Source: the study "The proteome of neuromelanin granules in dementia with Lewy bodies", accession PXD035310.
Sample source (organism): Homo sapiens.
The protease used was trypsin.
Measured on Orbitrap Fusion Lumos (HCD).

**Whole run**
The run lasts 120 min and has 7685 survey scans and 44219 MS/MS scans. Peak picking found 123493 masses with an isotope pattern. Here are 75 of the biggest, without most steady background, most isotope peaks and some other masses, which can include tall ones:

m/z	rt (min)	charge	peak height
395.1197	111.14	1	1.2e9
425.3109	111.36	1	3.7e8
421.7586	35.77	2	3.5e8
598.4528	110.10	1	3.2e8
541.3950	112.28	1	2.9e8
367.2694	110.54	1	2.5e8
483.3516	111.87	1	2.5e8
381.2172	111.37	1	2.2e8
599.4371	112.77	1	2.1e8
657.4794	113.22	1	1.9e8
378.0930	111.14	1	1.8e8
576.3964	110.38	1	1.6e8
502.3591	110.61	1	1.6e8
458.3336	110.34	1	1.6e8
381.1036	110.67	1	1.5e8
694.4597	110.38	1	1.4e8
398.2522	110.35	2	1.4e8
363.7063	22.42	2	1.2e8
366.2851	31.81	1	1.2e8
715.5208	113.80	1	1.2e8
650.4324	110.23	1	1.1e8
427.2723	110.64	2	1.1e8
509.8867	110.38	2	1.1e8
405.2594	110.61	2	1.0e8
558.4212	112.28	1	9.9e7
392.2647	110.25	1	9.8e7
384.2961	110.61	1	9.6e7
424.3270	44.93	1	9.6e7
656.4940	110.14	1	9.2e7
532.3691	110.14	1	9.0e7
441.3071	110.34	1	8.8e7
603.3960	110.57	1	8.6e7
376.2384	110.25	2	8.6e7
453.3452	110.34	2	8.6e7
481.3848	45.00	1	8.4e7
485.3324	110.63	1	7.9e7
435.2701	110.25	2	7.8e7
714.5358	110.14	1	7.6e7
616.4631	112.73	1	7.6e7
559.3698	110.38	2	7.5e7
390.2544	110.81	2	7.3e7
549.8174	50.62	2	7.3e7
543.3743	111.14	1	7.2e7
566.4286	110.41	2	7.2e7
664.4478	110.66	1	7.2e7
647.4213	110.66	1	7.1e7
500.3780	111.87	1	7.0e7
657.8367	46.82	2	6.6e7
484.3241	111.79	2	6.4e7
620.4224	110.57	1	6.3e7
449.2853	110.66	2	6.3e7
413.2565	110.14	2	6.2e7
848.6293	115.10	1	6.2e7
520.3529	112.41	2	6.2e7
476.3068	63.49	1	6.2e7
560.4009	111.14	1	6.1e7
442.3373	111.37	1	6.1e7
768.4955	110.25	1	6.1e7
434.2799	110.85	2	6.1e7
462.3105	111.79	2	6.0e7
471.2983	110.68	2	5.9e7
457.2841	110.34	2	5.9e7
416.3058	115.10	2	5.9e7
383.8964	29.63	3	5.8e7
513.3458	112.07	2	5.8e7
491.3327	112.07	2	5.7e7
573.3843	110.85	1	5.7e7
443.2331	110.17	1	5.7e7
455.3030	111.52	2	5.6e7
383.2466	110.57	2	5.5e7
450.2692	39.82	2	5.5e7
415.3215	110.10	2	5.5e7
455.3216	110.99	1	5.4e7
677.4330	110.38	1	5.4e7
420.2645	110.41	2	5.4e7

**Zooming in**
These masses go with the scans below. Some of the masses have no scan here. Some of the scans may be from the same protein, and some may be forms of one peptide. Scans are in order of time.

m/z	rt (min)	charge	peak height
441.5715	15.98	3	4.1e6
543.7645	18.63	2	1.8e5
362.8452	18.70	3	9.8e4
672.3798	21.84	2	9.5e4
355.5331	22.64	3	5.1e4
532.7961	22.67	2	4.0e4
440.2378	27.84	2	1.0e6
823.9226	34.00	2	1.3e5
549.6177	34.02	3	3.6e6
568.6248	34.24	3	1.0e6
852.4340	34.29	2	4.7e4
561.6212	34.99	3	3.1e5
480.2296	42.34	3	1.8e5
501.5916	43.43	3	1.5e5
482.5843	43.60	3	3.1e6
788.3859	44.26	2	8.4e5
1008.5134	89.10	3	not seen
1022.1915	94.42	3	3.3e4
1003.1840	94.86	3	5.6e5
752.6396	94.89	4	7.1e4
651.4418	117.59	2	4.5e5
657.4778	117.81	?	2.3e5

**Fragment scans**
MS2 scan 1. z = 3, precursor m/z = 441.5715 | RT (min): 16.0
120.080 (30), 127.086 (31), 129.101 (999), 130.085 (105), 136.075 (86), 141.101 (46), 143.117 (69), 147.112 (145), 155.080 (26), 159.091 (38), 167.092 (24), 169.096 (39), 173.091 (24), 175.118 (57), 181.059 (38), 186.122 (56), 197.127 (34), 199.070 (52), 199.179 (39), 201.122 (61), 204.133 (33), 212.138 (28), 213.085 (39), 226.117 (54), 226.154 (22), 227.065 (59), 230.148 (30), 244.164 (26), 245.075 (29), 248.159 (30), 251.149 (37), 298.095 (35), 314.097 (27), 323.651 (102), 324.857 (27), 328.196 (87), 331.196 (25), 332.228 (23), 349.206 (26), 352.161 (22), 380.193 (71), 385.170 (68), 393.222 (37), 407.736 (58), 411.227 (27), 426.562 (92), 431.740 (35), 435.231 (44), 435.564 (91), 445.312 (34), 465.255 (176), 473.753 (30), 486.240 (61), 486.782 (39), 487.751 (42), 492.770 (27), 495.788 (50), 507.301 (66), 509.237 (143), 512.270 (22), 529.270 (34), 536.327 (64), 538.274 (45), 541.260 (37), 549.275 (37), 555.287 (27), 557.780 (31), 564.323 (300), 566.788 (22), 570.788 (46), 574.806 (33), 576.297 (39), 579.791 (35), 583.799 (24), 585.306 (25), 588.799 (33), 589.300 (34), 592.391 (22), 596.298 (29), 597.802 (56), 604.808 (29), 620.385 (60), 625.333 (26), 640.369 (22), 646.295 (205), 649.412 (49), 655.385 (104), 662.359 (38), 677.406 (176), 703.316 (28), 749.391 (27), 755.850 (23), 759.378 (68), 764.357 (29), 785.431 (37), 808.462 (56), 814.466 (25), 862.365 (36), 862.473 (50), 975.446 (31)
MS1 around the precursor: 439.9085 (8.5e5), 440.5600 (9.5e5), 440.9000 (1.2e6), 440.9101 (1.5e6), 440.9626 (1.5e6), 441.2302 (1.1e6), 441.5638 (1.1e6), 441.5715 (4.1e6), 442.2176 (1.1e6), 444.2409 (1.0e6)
Peptide matches:
- [Carbamidomethyl]-RPPGVLHC[Carbamidomethyl]TTK: medium
From: 2',3'-cyclic-nucleotide 3'-phosphodiesterase (CNP, P09543), if the peptide is right
Marked peaks: {"y1-H2O": 129.101, "y1-NH3": 130.085, "y1": 147.112, "y2-H2O": 230.148, "y2": 248.159, "y5 2+": 323.651, "y3-H2O": 331.196, "y3": 349.206, "y6 2+": 380.193, "b7 2+": 407.736, "precursor-H2O 3+": 435.564, "b4": 465.255, "b8 2+": 487.751, "y4": 509.237, "b9-H2O 2+": 529.270, "a5": 536.327, "b9 2+": 538.274, "y10 2+": 555.287, "b5": 564.323, "b10-H2O 2+": 579.791, "b10 2+": 588.799, "b10 2+ 13C": 589.300, "y5": 646.295, "a6": 649.412, "b6": 677.406, "y6": 759.378, "b7": 814.466}

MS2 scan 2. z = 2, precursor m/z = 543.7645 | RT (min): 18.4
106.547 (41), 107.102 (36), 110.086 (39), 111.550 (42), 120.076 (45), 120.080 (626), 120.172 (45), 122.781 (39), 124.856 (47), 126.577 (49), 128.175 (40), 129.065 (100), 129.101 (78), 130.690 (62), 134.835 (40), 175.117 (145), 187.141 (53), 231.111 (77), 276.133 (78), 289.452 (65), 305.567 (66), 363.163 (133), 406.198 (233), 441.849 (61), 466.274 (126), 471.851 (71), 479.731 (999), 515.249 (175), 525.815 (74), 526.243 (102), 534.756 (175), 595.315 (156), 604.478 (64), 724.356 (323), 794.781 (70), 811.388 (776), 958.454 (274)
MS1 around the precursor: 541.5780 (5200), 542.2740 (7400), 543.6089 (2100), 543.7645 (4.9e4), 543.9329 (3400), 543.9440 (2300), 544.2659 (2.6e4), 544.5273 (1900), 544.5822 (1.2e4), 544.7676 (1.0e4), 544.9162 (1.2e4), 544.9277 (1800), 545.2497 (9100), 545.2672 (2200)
Peptide matches:
- GAFSEEYKR: high
From: 2',3'-cyclic-nucleotide 3'-phosphodiesterase (CNP, P09543)
Marked peaks: {"F immonium": 120.080, "b2": 129.065, "y1": 175.117, "b3": 276.133, "b4": 363.163, "y6 2+": 406.198, "y3": 466.274, "y7 2+": 479.731, "y8 2+": 515.249, "precursor-H2O 2+": 534.756, "y4": 595.315, "y5": 724.356, "y6": 811.388, "y7": 958.454}

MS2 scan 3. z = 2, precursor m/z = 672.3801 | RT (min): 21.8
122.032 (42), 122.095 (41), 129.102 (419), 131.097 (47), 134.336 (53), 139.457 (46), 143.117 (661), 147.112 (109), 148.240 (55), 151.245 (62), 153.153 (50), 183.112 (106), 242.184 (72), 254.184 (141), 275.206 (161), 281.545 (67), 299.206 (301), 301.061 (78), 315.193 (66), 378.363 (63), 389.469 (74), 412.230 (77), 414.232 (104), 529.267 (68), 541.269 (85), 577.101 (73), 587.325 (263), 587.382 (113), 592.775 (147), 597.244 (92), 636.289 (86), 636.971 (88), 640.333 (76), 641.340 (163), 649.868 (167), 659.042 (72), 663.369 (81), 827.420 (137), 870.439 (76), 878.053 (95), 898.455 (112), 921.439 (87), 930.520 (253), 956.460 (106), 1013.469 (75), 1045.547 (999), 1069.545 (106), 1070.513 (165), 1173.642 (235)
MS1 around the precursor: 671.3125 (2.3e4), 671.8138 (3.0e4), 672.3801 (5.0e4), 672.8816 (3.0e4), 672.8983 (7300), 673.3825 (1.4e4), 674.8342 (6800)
Peptide matches:
- [Carbamidomethyl]-LKDDEVAQLKK: low
From: L-lactate dehydrogenase B chain (LDHB, P07195), if the peptide is right
Marked peaks: {"y1-H2O": 129.102, "a1": 143.117, "y1": 147.112, "int LK": 242.184, "y2": 275.206, "b2": 299.206, "b3": 414.232, "y10 2+": 587.325, "y5": 587.382, "precursor-H2O 2+": 663.369, "y8": 930.520, "b8": 956.460, "y9": 1045.547, "b9": 1069.545, "y10": 1173.642}

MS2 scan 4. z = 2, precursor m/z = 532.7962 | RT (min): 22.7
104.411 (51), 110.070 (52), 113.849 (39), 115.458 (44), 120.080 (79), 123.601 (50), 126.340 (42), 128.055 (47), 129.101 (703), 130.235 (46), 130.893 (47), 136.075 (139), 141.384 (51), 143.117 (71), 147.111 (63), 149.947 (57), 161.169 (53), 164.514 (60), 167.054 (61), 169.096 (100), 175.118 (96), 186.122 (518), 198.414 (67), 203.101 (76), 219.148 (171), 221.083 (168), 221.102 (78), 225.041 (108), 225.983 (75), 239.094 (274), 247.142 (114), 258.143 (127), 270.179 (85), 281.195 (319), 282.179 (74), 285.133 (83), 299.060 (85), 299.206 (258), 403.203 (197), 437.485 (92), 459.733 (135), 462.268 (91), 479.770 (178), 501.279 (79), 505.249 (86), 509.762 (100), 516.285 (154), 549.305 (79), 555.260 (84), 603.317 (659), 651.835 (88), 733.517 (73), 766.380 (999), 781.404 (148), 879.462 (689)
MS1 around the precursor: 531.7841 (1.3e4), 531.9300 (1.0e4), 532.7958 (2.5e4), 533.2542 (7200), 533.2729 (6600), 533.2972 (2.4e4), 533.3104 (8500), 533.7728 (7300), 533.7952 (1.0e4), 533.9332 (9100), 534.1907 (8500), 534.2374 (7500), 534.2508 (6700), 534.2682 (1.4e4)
Peptide matches:
- GKLYSLGNGR: high
From: 2',3'-cyclic-nucleotide 3'-phosphodiesterase (CNP, P09543)
Marked peaks: {"Y immonium": 136.075, "b2-NH3": 169.096, "y1": 175.118, "b2": 186.122, "int SLG": 258.143, "b3-H2O": 281.195, "b3-NH3": 282.179, "b3": 299.206, "y4": 403.203, "b4": 462.268, "y5": 516.285, "b5": 549.305, "y6": 603.317, "y7": 766.380, "y8": 879.462}

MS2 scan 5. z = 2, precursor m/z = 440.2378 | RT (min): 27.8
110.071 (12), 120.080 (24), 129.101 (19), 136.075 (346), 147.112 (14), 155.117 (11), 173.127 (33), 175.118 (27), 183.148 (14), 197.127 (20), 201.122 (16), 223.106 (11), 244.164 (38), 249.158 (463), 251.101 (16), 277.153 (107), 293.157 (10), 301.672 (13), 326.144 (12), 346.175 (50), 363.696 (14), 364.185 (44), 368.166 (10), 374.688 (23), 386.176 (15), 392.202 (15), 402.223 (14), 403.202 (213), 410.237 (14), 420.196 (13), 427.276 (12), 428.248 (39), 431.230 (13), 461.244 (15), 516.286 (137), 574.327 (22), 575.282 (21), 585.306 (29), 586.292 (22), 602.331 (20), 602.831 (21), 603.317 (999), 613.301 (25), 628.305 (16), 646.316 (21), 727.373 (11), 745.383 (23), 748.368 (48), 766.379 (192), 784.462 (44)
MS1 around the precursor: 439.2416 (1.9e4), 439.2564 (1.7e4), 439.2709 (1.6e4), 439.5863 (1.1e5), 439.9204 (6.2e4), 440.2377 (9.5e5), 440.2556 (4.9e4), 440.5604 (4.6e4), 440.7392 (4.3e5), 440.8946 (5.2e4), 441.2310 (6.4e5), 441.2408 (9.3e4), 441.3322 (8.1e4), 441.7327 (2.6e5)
Relative to scan 4, the neutral mass is about 185.12 Da lighter. Recurring here: that scan's y1, y4, y5, y6 and y7. Shifted by that mass: that scan's b4 to 277.153 (b2 here), b5 to 364.185 (b3 here).
Peptide matches:
- LYSLGNGR: high
From: 2',3'-cyclic-nucleotide 3'-phosphodiesterase (CNP, P09543)
Marked peaks: {"Y immonium": 136.075, "int SL-CO": 173.127, "y1": 175.118, "int SL": 201.122, "int YS-CO": 223.106, "a2": 249.158, "int YS": 251.101, "b2": 277.153, "y6-H2O 2+": 293.157, "b3-H2O": 346.175, "b3": 364.185, "y7-H2O 2+": 374.688, "y4-NH3": 386.176, "y4": 403.202, "precursor-H2O 2+": 431.230, "y5": 516.286, "y6-H2O": 585.306, "y6-NH3": 586.292, "y6": 603.317, "y7-H2O": 748.368, "y7": 766.379}

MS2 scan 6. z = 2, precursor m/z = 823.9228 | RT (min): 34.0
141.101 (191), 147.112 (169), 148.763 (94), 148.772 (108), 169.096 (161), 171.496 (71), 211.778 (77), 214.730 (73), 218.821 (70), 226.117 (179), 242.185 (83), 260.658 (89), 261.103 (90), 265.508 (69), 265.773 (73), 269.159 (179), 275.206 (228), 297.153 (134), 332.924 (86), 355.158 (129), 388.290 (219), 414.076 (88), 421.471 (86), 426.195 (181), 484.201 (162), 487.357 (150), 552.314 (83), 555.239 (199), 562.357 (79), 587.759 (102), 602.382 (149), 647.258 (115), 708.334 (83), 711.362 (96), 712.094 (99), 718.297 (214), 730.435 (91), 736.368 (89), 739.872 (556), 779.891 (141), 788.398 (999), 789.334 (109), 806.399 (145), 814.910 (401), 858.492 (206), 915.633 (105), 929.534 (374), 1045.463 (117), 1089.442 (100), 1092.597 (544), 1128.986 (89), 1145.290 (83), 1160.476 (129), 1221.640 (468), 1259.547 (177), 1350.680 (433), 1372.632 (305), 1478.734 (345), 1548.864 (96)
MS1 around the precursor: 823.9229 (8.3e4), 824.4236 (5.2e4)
Peptide matches:
- APGAEEYAQQDVLKK: high
From: 2',3'-cyclic-nucleotide 3'-phosphodiesterase (CNP, P09543)
Marked peaks: {"a2": 141.101, "y1": 147.112, "b2": 169.096, "b3": 226.117, "int LK": 242.185, "a4": 269.159, "y2": 275.206, "b4": 297.153, "int PGAE": 355.158, "y3": 388.290, "b5": 426.195, "int PGAEE": 484.201, "y4": 487.357, "b6": 555.239, "y5": 602.382, "int PGAEEY": 647.258, "y12 2+": 711.362, "b7": 718.297, "y6": 730.435, "y13 2+": 739.872, "y14-NH3 2+": 779.891, "y14 2+": 788.398, "b8": 789.334, "precursor-H2O 2+": 814.910, "y7": 858.492, "y8": 929.534, "y9": 1092.597, "b11": 1160.476, "y10": 1221.640, "b12": 1259.547, "y11": 1350.680, "b13": 1372.632, "y13": 1478.734}

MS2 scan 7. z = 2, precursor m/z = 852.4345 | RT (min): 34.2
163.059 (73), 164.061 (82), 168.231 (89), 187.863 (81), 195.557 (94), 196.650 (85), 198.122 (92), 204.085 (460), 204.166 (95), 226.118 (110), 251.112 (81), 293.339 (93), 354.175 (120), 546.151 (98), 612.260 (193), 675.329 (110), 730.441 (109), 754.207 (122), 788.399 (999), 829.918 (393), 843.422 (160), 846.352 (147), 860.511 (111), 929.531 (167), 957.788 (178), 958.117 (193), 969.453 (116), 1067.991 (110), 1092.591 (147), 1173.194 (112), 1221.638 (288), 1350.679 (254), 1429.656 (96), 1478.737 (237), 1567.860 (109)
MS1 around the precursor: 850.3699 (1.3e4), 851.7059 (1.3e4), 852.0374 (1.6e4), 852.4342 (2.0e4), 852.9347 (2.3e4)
Compared with scan 6, the neutral mass is about 57.02 Da heavier. The peaks in common include that scan's y6, y8, y9, y10, y11, y13 and y14 2+. Moved by the same mass: that scan's b2 to 226.118, b4 to 354.175, b6 to 612.260, b8 to 846.352, b13 to 1429.656.
Peptide matches:
- [Carbamidomethyl]-APGAEEYAQQDVLKK: fairly high
From: 2',3'-cyclic-nucleotide 3'-phosphodiesterase (CNP, P09543)
Marked peaks: {"a2": 198.122, "b2": 226.118, "b4": 354.175, "b6": 612.260, "y6": 730.441, "y14 2+": 788.399, "precursor-H2O 2+": 843.422, "b8": 846.352, "y8": 929.531, "y9": 1092.591, "y10": 1221.638, "y11": 1350.679, "b13": 1429.656, "y13": 1478.737}

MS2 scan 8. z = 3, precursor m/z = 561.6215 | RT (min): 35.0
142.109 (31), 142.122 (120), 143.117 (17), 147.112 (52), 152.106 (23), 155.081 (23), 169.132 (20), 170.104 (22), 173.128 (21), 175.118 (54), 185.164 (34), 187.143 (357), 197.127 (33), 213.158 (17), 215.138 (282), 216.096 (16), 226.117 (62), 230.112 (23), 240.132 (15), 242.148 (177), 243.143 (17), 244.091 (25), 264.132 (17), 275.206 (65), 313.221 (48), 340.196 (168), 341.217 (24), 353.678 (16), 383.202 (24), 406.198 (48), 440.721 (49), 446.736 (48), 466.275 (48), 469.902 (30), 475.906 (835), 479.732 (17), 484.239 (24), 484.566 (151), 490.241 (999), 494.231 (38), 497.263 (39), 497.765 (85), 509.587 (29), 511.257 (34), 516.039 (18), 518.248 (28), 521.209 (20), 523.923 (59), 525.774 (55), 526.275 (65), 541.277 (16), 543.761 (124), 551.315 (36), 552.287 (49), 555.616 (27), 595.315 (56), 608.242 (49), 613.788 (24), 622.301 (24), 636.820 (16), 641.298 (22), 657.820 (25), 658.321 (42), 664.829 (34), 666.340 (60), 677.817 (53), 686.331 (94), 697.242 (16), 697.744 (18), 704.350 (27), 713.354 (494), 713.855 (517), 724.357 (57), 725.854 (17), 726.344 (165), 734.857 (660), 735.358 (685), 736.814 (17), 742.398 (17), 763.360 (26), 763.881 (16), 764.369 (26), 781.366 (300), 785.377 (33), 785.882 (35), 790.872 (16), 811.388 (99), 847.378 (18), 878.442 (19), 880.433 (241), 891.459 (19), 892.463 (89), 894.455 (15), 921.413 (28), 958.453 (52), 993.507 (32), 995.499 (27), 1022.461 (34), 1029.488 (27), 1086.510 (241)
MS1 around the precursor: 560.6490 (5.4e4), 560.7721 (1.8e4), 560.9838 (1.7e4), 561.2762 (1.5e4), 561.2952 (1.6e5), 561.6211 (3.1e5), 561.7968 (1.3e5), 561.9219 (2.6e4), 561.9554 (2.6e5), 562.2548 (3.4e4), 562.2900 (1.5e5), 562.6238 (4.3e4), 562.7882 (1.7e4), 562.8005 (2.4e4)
Against scan 2, this peptide measures about 596.33 Da heavier. The peaks in common include that scan's y1, y3, y4, y5, y6, y6 2+, y7 and y7 2+.
Peptide matches:
- ITPGAR[Deamidated]GAFSEEYKR: fairly high
From: 2',3'-cyclic-nucleotide 3'-phosphodiesterase (CNP, P09543)
Marked peaks: {"y1": 175.118, "a2": 187.143, "b2-H2O": 197.127, "b2": 215.138, "int PGA": 226.117, "y5-H2O 2+": 353.678, "int PGAR[Deamidated]": 383.202, "y6 2+": 406.198, "y3": 466.275, "y7 2+": 479.732, "y13 3+": 490.241, "int PGAR[Deamidated]GA": 511.257, "y14 3+": 523.923, "y9 2+": 543.761, "precursor-H2O 3+": 555.616, "y4": 595.315, "y10-NH3 2+": 613.788, "y10 2+": 622.301, "y11 2+": 657.820, "y12-NH3 2+": 677.817, "y12 2+": 686.331, "y5": 724.357, "y13-H2O 2+": 725.854, "y13-NH3 2+": 726.344, "y13 2+": 734.857, "y13 2+ 13C": 735.358, "y14 2+": 785.377, "y14 2+ 13C": 785.882, "y6": 811.388, "y7": 958.453, "y8": 1029.488, "y9": 1086.510}

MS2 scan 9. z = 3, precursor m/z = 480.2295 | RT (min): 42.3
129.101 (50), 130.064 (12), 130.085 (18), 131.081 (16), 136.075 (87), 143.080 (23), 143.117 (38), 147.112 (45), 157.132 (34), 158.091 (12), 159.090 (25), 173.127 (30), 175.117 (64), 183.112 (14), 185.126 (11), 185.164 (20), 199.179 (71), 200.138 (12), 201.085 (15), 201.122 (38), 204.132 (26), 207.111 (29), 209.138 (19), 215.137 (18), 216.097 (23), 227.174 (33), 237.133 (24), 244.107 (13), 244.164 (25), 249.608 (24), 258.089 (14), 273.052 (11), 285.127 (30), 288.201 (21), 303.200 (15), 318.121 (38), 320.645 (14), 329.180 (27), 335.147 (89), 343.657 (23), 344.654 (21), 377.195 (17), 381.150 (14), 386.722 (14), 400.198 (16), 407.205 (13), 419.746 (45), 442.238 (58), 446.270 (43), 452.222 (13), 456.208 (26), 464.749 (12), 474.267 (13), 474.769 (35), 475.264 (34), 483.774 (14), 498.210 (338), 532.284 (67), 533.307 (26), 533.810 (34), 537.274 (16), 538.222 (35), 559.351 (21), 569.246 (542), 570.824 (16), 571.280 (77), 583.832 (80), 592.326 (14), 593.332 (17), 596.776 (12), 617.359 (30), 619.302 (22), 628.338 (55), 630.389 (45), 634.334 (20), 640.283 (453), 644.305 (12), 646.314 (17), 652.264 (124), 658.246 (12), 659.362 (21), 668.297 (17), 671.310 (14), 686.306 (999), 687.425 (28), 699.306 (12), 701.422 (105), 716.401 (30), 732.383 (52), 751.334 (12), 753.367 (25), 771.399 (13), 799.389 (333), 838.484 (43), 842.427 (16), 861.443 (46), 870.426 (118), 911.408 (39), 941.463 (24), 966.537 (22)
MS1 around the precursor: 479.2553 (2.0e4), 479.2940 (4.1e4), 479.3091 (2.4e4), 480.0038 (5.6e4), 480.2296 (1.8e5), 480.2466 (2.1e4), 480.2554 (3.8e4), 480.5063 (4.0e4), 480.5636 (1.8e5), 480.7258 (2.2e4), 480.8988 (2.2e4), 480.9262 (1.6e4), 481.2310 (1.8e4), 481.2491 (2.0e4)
Peptide matches:
- [Carbamidomethyl]-RLDEDLAAYC[Carbamidomethyl]R: low
- RLD[Carbamidomethyl]EDLAAYC[Carbamidomethyl]R: very low
From: 2',3'-cyclic-nucleotide 3'-phosphodiesterase (CNP, P09543), if the peptide is right
Marked peaks under the best match: {"Y immonium": 136.075, "int AA": 143.080, "int LA-CO": 157.132, "y1-NH3": 158.091, "y1": 175.117, "int LA": 185.126, "y3 2+": 249.608, "y4 2+": 285.127, "y2-NH3": 318.121, "y5 2+": 320.645, "y2": 335.147, "b5 2+": 343.657, "b6 2+": 400.198, "b3": 442.238, "y3": 498.210, "y4": 569.246, "b4": 571.280, "y5": 640.283, "b5-H2O": 668.297, "b5": 686.306, "y6": 753.367, "a6": 771.399, "b6": 799.389, "a7": 842.427, "b7": 870.426, "b8": 941.463}

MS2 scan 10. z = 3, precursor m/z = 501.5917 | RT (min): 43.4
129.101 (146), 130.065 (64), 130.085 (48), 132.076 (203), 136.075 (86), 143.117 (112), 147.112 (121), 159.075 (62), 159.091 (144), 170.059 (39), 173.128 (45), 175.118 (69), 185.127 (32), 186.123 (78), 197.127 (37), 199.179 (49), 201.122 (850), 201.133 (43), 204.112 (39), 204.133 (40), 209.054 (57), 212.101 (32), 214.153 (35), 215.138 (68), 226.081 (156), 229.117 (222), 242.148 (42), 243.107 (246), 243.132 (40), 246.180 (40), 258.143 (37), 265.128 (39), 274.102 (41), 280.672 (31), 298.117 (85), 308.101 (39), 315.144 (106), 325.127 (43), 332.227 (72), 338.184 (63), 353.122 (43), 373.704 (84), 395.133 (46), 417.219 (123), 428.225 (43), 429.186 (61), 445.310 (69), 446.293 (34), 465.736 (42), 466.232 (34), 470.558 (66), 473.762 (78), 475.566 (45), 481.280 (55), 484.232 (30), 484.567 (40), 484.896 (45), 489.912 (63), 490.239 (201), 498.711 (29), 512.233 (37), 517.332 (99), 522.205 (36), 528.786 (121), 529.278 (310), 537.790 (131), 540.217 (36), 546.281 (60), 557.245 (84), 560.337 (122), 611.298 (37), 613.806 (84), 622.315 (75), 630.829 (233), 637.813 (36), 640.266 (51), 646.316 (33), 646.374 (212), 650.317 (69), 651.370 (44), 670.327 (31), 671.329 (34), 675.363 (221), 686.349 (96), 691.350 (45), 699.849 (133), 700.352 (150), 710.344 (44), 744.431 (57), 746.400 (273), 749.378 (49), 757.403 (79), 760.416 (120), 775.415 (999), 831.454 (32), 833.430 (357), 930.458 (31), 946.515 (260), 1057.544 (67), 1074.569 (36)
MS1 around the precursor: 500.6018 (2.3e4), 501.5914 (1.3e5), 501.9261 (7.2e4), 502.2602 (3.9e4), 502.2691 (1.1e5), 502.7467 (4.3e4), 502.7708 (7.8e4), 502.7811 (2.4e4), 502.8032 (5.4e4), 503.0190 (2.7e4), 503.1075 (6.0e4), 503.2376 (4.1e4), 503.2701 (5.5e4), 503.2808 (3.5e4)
Peptide matches:
- NQWQLSADDLK[Carbamidomethyl]K: medium
From: 2',3'-cyclic-nucleotide 3'-phosphodiesterase (CNP, P09543), if the peptide is right
Marked peaks: {"y1-H2O": 129.101, "y1-NH3": 130.085, "y1": 147.112, "W immonium": 159.091, "b2-NH3": 226.081, "b2": 243.107, "int SAD": 274.102, "y4 2+": 280.672, "y2": 332.227, "y5 2+": 338.184, "y6 2+": 373.704, "y7 2+": 417.219, "int WQL": 428.225, "b3": 429.186, "y3": 445.310, "y8 2+": 473.762, "y9-H2O 2+": 528.786, "y9-NH3 2+": 529.278, "y9 2+": 537.790, "b4-NH3": 540.217, "b4": 557.245, "y4": 560.337, "y10-NH3 2+": 622.315, "y10 2+": 630.829, "b5": 670.327, "y5": 675.363, "y11-NH3 2+": 686.349, "y6": 746.400, "y7": 833.430, "y8": 946.515, "y9-NH3": 1057.544, "y9": 1074.569}

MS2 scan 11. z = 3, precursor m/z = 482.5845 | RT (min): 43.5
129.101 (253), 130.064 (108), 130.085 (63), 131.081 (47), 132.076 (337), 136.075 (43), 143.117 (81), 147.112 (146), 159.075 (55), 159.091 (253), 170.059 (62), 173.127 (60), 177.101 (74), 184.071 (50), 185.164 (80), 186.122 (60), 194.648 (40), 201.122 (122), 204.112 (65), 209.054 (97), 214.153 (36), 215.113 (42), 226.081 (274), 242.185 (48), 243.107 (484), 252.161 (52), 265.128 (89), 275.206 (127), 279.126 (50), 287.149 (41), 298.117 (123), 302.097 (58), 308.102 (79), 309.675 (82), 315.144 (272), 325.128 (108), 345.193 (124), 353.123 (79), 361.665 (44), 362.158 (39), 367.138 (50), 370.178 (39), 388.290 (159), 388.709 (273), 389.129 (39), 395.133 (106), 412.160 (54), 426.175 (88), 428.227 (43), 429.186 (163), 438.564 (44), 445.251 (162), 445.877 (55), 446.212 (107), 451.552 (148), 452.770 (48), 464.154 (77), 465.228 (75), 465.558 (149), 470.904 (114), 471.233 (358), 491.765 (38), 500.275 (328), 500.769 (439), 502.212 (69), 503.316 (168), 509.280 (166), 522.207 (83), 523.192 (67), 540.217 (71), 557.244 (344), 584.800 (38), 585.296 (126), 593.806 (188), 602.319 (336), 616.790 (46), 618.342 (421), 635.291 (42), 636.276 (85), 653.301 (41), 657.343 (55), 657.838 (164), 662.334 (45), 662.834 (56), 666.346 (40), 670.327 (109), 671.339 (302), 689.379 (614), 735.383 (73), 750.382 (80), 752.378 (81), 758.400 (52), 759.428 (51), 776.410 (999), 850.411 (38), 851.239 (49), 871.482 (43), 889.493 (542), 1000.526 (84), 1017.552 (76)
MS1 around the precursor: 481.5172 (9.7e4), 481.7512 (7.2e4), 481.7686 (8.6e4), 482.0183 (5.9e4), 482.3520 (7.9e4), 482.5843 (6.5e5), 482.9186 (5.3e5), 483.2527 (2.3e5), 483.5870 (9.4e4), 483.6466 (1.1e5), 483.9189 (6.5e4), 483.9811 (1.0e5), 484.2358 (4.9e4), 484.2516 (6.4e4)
Peptide matches:
- NQWQLSADDLKK: high
From: 2',3'-cyclic-nucleotide 3'-phosphodiesterase (CNP, P09543)
Marked peaks: {"y1-H2O": 129.101, "y1-NH3": 130.085, "int SA-CO": 131.081, "y1": 147.112, "int SA": 159.075, "W immonium": 159.091, "int LS-CO": 173.127, "y3 2+": 194.648, "int LS": 201.122, "a2": 215.113, "b2-NH3": 226.081, "int LK": 242.185, "b2": 243.107, "y4 2+": 252.161, "y2": 275.206, "int QW-CO": 287.149, "int ADD": 302.097, "y5 2+": 309.675, "int QW": 315.144, "y6 2+": 345.193, "y3": 388.290, "y7 2+": 388.709, "int SADD": 389.129, "b3-NH3": 412.160, "int WQL": 428.227, "b3": 429.186, "y8 2+": 445.251, "y9-H2O 2+": 500.275, "y9-NH3 2+": 500.769, "y4": 503.316, "y9 2+": 509.280, "b4-NH3": 540.217, "b4": 557.244, "y10-NH3 2+": 593.806, "y10 2+": 602.319, "y5": 618.342, "b5-NH3": 653.301, "y11-H2O 2+": 657.343, "y11-NH3 2+": 657.838, "y11 2+": 666.346, "b5": 670.327, "y6": 689.379, "y7-H2O": 758.400, "y7": 776.410, "y8-H2O": 871.482, "y8": 889.493, "y9-NH3": 1000.526, "y9": 1017.552}

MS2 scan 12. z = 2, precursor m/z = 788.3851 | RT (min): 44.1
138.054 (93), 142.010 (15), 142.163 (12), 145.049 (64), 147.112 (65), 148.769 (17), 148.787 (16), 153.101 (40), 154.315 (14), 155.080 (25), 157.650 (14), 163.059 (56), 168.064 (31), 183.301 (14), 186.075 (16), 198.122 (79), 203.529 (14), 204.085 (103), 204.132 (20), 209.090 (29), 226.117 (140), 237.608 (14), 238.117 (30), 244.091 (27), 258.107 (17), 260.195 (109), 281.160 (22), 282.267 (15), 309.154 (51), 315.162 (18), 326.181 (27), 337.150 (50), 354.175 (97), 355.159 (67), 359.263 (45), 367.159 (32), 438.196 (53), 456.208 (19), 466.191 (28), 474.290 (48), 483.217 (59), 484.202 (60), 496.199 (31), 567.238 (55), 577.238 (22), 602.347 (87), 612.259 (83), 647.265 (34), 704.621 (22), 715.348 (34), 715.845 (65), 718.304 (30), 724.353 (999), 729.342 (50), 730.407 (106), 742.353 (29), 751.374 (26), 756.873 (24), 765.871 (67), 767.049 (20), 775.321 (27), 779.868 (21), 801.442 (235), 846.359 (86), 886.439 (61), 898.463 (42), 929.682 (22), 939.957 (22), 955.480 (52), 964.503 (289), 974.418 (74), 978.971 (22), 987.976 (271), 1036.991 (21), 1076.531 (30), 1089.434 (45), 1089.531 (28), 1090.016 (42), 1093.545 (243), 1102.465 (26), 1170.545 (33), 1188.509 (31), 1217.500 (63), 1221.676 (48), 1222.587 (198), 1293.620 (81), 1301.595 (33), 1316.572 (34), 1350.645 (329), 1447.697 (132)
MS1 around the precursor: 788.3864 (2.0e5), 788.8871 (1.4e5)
Relative to scan 7, the neutral mass is about 128.10 Da lighter. Shared peaks include that scan's b2, b4, b6 and b8. Shifted by that mass: scan 7's y6 to 602.347 (y5 here), y8 to 801.442 (y7 here), y9 to 964.503 (y8 here), y10 to 1093.545 (y9 here), y11 to 1222.587 (y10 here).
Peptide matches:
- [Carbamidomethyl]-APGAEEYAQQDVLK: medium
From: 2',3'-cyclic-nucleotide 3'-phosphodiesterase (CNP, P09543), if the peptide is right
Marked peaks: {"y1": 147.112, "int PG": 155.080, "a2": 198.122, "b2": 226.117, "int QD": 244.091, "int GAE": 258.107, "y2": 260.195, "a4": 326.181, "b4": 354.175, "int PGAE": 355.159, "y3": 359.263, "y4": 474.290, "b5": 483.217, "int PGAEE": 484.202, "y5": 602.347, "b6": 612.259, "int PGAEEY": 647.265, "y13-H2O 2+": 715.348, "y13-NH3 2+": 715.845, "y13 2+": 724.353, "y6": 730.407, "b7": 775.321, "precursor-NH3 2+": 779.868, "y7": 801.442, "b8": 846.359, "y8": 964.503, "b9": 974.418, "y9": 1093.545, "b10": 1102.465, "b11": 1217.500, "y10": 1222.587, "y11": 1293.620, "b12": 1316.572, "y12": 1350.645, "y13": 1447.697}

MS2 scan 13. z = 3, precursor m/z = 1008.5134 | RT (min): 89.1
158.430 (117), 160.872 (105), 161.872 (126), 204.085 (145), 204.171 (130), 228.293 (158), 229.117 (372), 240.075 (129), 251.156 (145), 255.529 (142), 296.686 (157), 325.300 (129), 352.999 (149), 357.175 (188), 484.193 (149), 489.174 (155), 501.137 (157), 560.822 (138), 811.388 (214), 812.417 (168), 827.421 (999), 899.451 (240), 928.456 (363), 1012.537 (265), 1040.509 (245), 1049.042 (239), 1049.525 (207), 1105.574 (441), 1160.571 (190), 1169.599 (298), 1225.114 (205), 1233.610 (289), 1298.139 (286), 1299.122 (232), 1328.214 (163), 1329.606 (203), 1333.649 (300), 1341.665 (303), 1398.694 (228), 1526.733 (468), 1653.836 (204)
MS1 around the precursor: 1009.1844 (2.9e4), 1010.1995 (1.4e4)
Peptide matches:
- VELSEQQLQLW[Oxidation]PSDVDKLSPTDNLPR: low
From: 2',3'-cyclic-nucleotide 3'-phosphodiesterase (CNP, P09543), if the peptide is right
Marked peaks: {"b2": 229.117, "y7": 812.417, "y15 2+": 827.421, "y8": 899.451, "y16 2+": 928.456, "y9": 1012.537, "y18-NH3 2+": 1040.509, "y19 2+": 1105.574, "y20 2+": 1169.599, "y21-NH3 2+": 1225.114, "y22 2+": 1298.139, "y23 2+": 1341.665, "y15": 1653.836}

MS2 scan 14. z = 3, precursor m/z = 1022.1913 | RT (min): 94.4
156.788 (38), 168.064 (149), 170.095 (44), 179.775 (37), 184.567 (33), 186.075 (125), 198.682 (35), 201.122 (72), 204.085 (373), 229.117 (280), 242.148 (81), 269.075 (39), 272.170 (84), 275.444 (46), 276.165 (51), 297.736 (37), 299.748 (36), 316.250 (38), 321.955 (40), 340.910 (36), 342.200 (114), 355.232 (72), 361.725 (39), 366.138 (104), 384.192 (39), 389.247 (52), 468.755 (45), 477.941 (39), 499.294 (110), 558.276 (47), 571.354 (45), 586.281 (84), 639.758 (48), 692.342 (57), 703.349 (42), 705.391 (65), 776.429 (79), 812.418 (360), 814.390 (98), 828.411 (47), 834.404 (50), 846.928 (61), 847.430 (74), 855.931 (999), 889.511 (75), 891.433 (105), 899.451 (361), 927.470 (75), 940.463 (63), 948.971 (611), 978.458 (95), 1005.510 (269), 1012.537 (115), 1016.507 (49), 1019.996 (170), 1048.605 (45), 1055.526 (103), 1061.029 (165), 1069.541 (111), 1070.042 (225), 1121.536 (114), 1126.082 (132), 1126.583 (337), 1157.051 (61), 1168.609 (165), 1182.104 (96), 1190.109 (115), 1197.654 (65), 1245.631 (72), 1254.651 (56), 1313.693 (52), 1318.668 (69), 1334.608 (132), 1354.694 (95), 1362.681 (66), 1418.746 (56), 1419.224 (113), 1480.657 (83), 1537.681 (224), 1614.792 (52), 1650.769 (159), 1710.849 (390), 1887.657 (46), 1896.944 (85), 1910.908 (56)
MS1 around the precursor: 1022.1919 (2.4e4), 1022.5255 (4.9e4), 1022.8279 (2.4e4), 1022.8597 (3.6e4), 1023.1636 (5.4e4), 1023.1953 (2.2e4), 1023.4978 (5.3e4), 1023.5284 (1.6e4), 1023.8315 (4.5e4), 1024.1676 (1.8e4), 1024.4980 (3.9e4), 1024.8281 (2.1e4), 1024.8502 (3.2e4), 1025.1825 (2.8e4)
Peptide matches:
- VELSEQQLQLWPSDVDK[Carbamidomethyl]LSPTDNLPR: medium
From: 2',3'-cyclic-nucleotide 3'-phosphodiesterase (CNP, P09543), if the peptide is right
Marked peaks: {"a2": 201.122, "b2": 229.117, "int QL": 242.148, "y2": 272.170, "b3": 342.200, "int LQL": 355.232, "y4": 499.294, "b5": 558.276, "y7": 812.418, "b7": 814.390, "y15-H2O 2+": 846.928, "y15-H2O 2+ 13C": 847.430, "y15 2+": 855.931, "y8": 899.451, "b8": 927.470, "y16-NH3 2+": 940.463, "y16 2+": 948.971, "y17 2+": 1005.510, "y9": 1012.537, "precursor-NH3 3+": 1016.507, "b9": 1055.526, "y18-NH3 2+": 1061.029, "y18 2+": 1069.541, "y18 2+ 13C": 1070.042, "y19 2+": 1126.082, "y19 2+ 13C": 1126.583, "b10": 1168.609, "y20 2+": 1190.109, "y10": 1197.654, "y21-NH3 2+": 1245.631, "y22 2+": 1318.668, "b11": 1354.694, "y15": 1710.849, "y16": 1896.944}

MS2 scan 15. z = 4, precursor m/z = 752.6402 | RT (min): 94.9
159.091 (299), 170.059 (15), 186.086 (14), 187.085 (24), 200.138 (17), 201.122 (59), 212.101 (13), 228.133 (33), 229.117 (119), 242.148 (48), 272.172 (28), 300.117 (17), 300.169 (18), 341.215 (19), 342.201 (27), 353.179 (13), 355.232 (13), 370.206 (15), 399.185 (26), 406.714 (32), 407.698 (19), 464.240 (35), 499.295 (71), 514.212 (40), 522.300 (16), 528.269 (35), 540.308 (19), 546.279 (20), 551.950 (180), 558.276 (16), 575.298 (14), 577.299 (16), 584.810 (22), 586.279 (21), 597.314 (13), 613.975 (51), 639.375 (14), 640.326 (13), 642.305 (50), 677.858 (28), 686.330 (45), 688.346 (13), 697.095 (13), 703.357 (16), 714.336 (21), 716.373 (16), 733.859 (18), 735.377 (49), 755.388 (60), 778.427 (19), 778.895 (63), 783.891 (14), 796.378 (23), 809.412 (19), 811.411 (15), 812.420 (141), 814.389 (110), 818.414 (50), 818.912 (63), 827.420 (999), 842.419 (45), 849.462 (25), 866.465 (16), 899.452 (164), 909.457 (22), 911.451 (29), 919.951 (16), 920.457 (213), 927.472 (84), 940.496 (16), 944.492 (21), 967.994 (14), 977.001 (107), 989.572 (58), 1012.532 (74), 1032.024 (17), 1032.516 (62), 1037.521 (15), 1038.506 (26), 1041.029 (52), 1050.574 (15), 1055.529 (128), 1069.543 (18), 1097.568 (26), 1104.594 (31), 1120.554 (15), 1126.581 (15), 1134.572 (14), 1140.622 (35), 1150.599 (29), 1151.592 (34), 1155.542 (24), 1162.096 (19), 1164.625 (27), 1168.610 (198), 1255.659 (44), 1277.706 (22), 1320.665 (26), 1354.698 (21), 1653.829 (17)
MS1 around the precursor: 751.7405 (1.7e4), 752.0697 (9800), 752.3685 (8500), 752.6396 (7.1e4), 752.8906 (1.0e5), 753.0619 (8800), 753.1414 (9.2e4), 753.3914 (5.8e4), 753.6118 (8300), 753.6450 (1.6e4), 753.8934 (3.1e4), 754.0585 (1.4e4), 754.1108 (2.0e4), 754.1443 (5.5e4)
Peptide matches:
- VELSEQQLQLWPSDVDKLSPTDNLPR: high
From: 2',3'-cyclic-nucleotide 3'-phosphodiesterase (CNP, P09543)
Marked peaks: {"W immonium": 159.091, "int NL-CO": 200.138, "a2": 201.122, "int NL": 228.133, "b2": 229.117, "int QL": 242.148, "y2": 272.172, "int PSD": 300.117, "int LW": 300.169, "b3": 342.201, "int LQL": 355.232, "int QQL": 370.206, "int PSDV": 399.185, "y7 2+": 406.714, "y4": 499.295, "int PSDVD": 514.212, "y15 3+": 551.950, "b5": 558.276, "y16 3+": 613.975, "int PSDVDK": 642.305, "y12 2+": 677.858, "b6": 686.330, "y13 2+": 735.377, "y14 2+": 778.895, "b7-H2O": 796.378, "y7": 812.420, "b7": 814.389, "y15-H2O 2+": 818.414, "y15-NH3 2+": 818.912, "y15 2+": 827.420, "y8": 899.452, "b8-H2O": 909.457, "y16-H2O 2+": 911.451, "y16 2+": 920.457, "b8": 927.472, "y17-H2O 2+": 967.994, "y17 2+": 977.001, "y9": 1012.532, "y18-H2O 2+": 1032.024, "y18-NH3 2+": 1032.516, "b9-H2O": 1037.521, "b9-NH3": 1038.506, "y18 2+": 1041.029, "b9": 1055.529, "y19 2+": 1097.568, "y10": 1140.622, "b10-H2O": 1150.599, "b10-NH3": 1151.592, "b10": 1168.610, "y11": 1255.659, "b11": 1354.698}

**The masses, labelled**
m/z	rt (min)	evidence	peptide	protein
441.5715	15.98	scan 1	[Carbamidomethyl]-RPPGVLHC[Carbamidomethyl]TTK (uncertain)	CNP, if the peptide is right
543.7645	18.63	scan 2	GAFSEEYKR	CNP
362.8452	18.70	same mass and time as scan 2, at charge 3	GAFSEEYKR	CNP
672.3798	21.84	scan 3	[Carbamidomethyl]-LKDDEVAQLKK (uncertain)	LDHB, if the peptide is right
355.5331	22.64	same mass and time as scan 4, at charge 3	GKLYSLGNGR	CNP
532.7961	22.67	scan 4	GKLYSLGNGR	CNP
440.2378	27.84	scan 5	LYSLGNGR	CNP
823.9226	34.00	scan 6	APGAEEYAQQDVLKK	CNP
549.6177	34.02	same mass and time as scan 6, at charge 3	APGAEEYAQQDVLKK	CNP
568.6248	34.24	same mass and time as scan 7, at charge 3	[Carbamidomethyl]-APGAEEYAQQDVLKK	CNP
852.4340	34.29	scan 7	[Carbamidomethyl]-APGAEEYAQQDVLKK	CNP
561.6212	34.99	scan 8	ITPGAR[Deamidated]GAFSEEYKR	CNP
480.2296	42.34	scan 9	[Carbamidomethyl]-RLDEDLAAYC[Carbamidomethyl]R (uncertain)	CNP, if the peptide is right
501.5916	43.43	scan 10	NQWQLSADDLK[Carbamidomethyl]K (uncertain)	CNP, if the peptide is right
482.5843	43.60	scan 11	NQWQLSADDLKK	CNP
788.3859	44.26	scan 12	[Carbamidomethyl]-APGAEEYAQQDVLK (uncertain)	CNP, if the peptide is right
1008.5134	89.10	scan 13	VELSEQQLQLW[Oxidation]PSDVDKLSPTDNLPR (only a guess)	CNP, if the peptide is right
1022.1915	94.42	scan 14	VELSEQQLQLWPSDVDK[Carbamidomethyl]LSPTDNLPR (uncertain)	CNP, if the peptide is right
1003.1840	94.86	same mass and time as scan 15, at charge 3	VELSEQQLQLWPSDVDKLSPTDNLPR	CNP
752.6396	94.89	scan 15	VELSEQQLQLWPSDVDKLSPTDNLPR	CNP
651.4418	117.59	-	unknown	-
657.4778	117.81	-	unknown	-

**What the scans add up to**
- Scans 2, 4, 5, 6, 7, 8, 11 and 15: 7 peptides of 2',3'-cyclic-nucleotide 3'-phosphodiesterase (CNP, P09543). These scans cover residues 88-102, 165-176, 262-276, 300-325 and 370-379 of its 421 residues. Scans 1, 9, 10, 12, 13 and 14 may belong here too.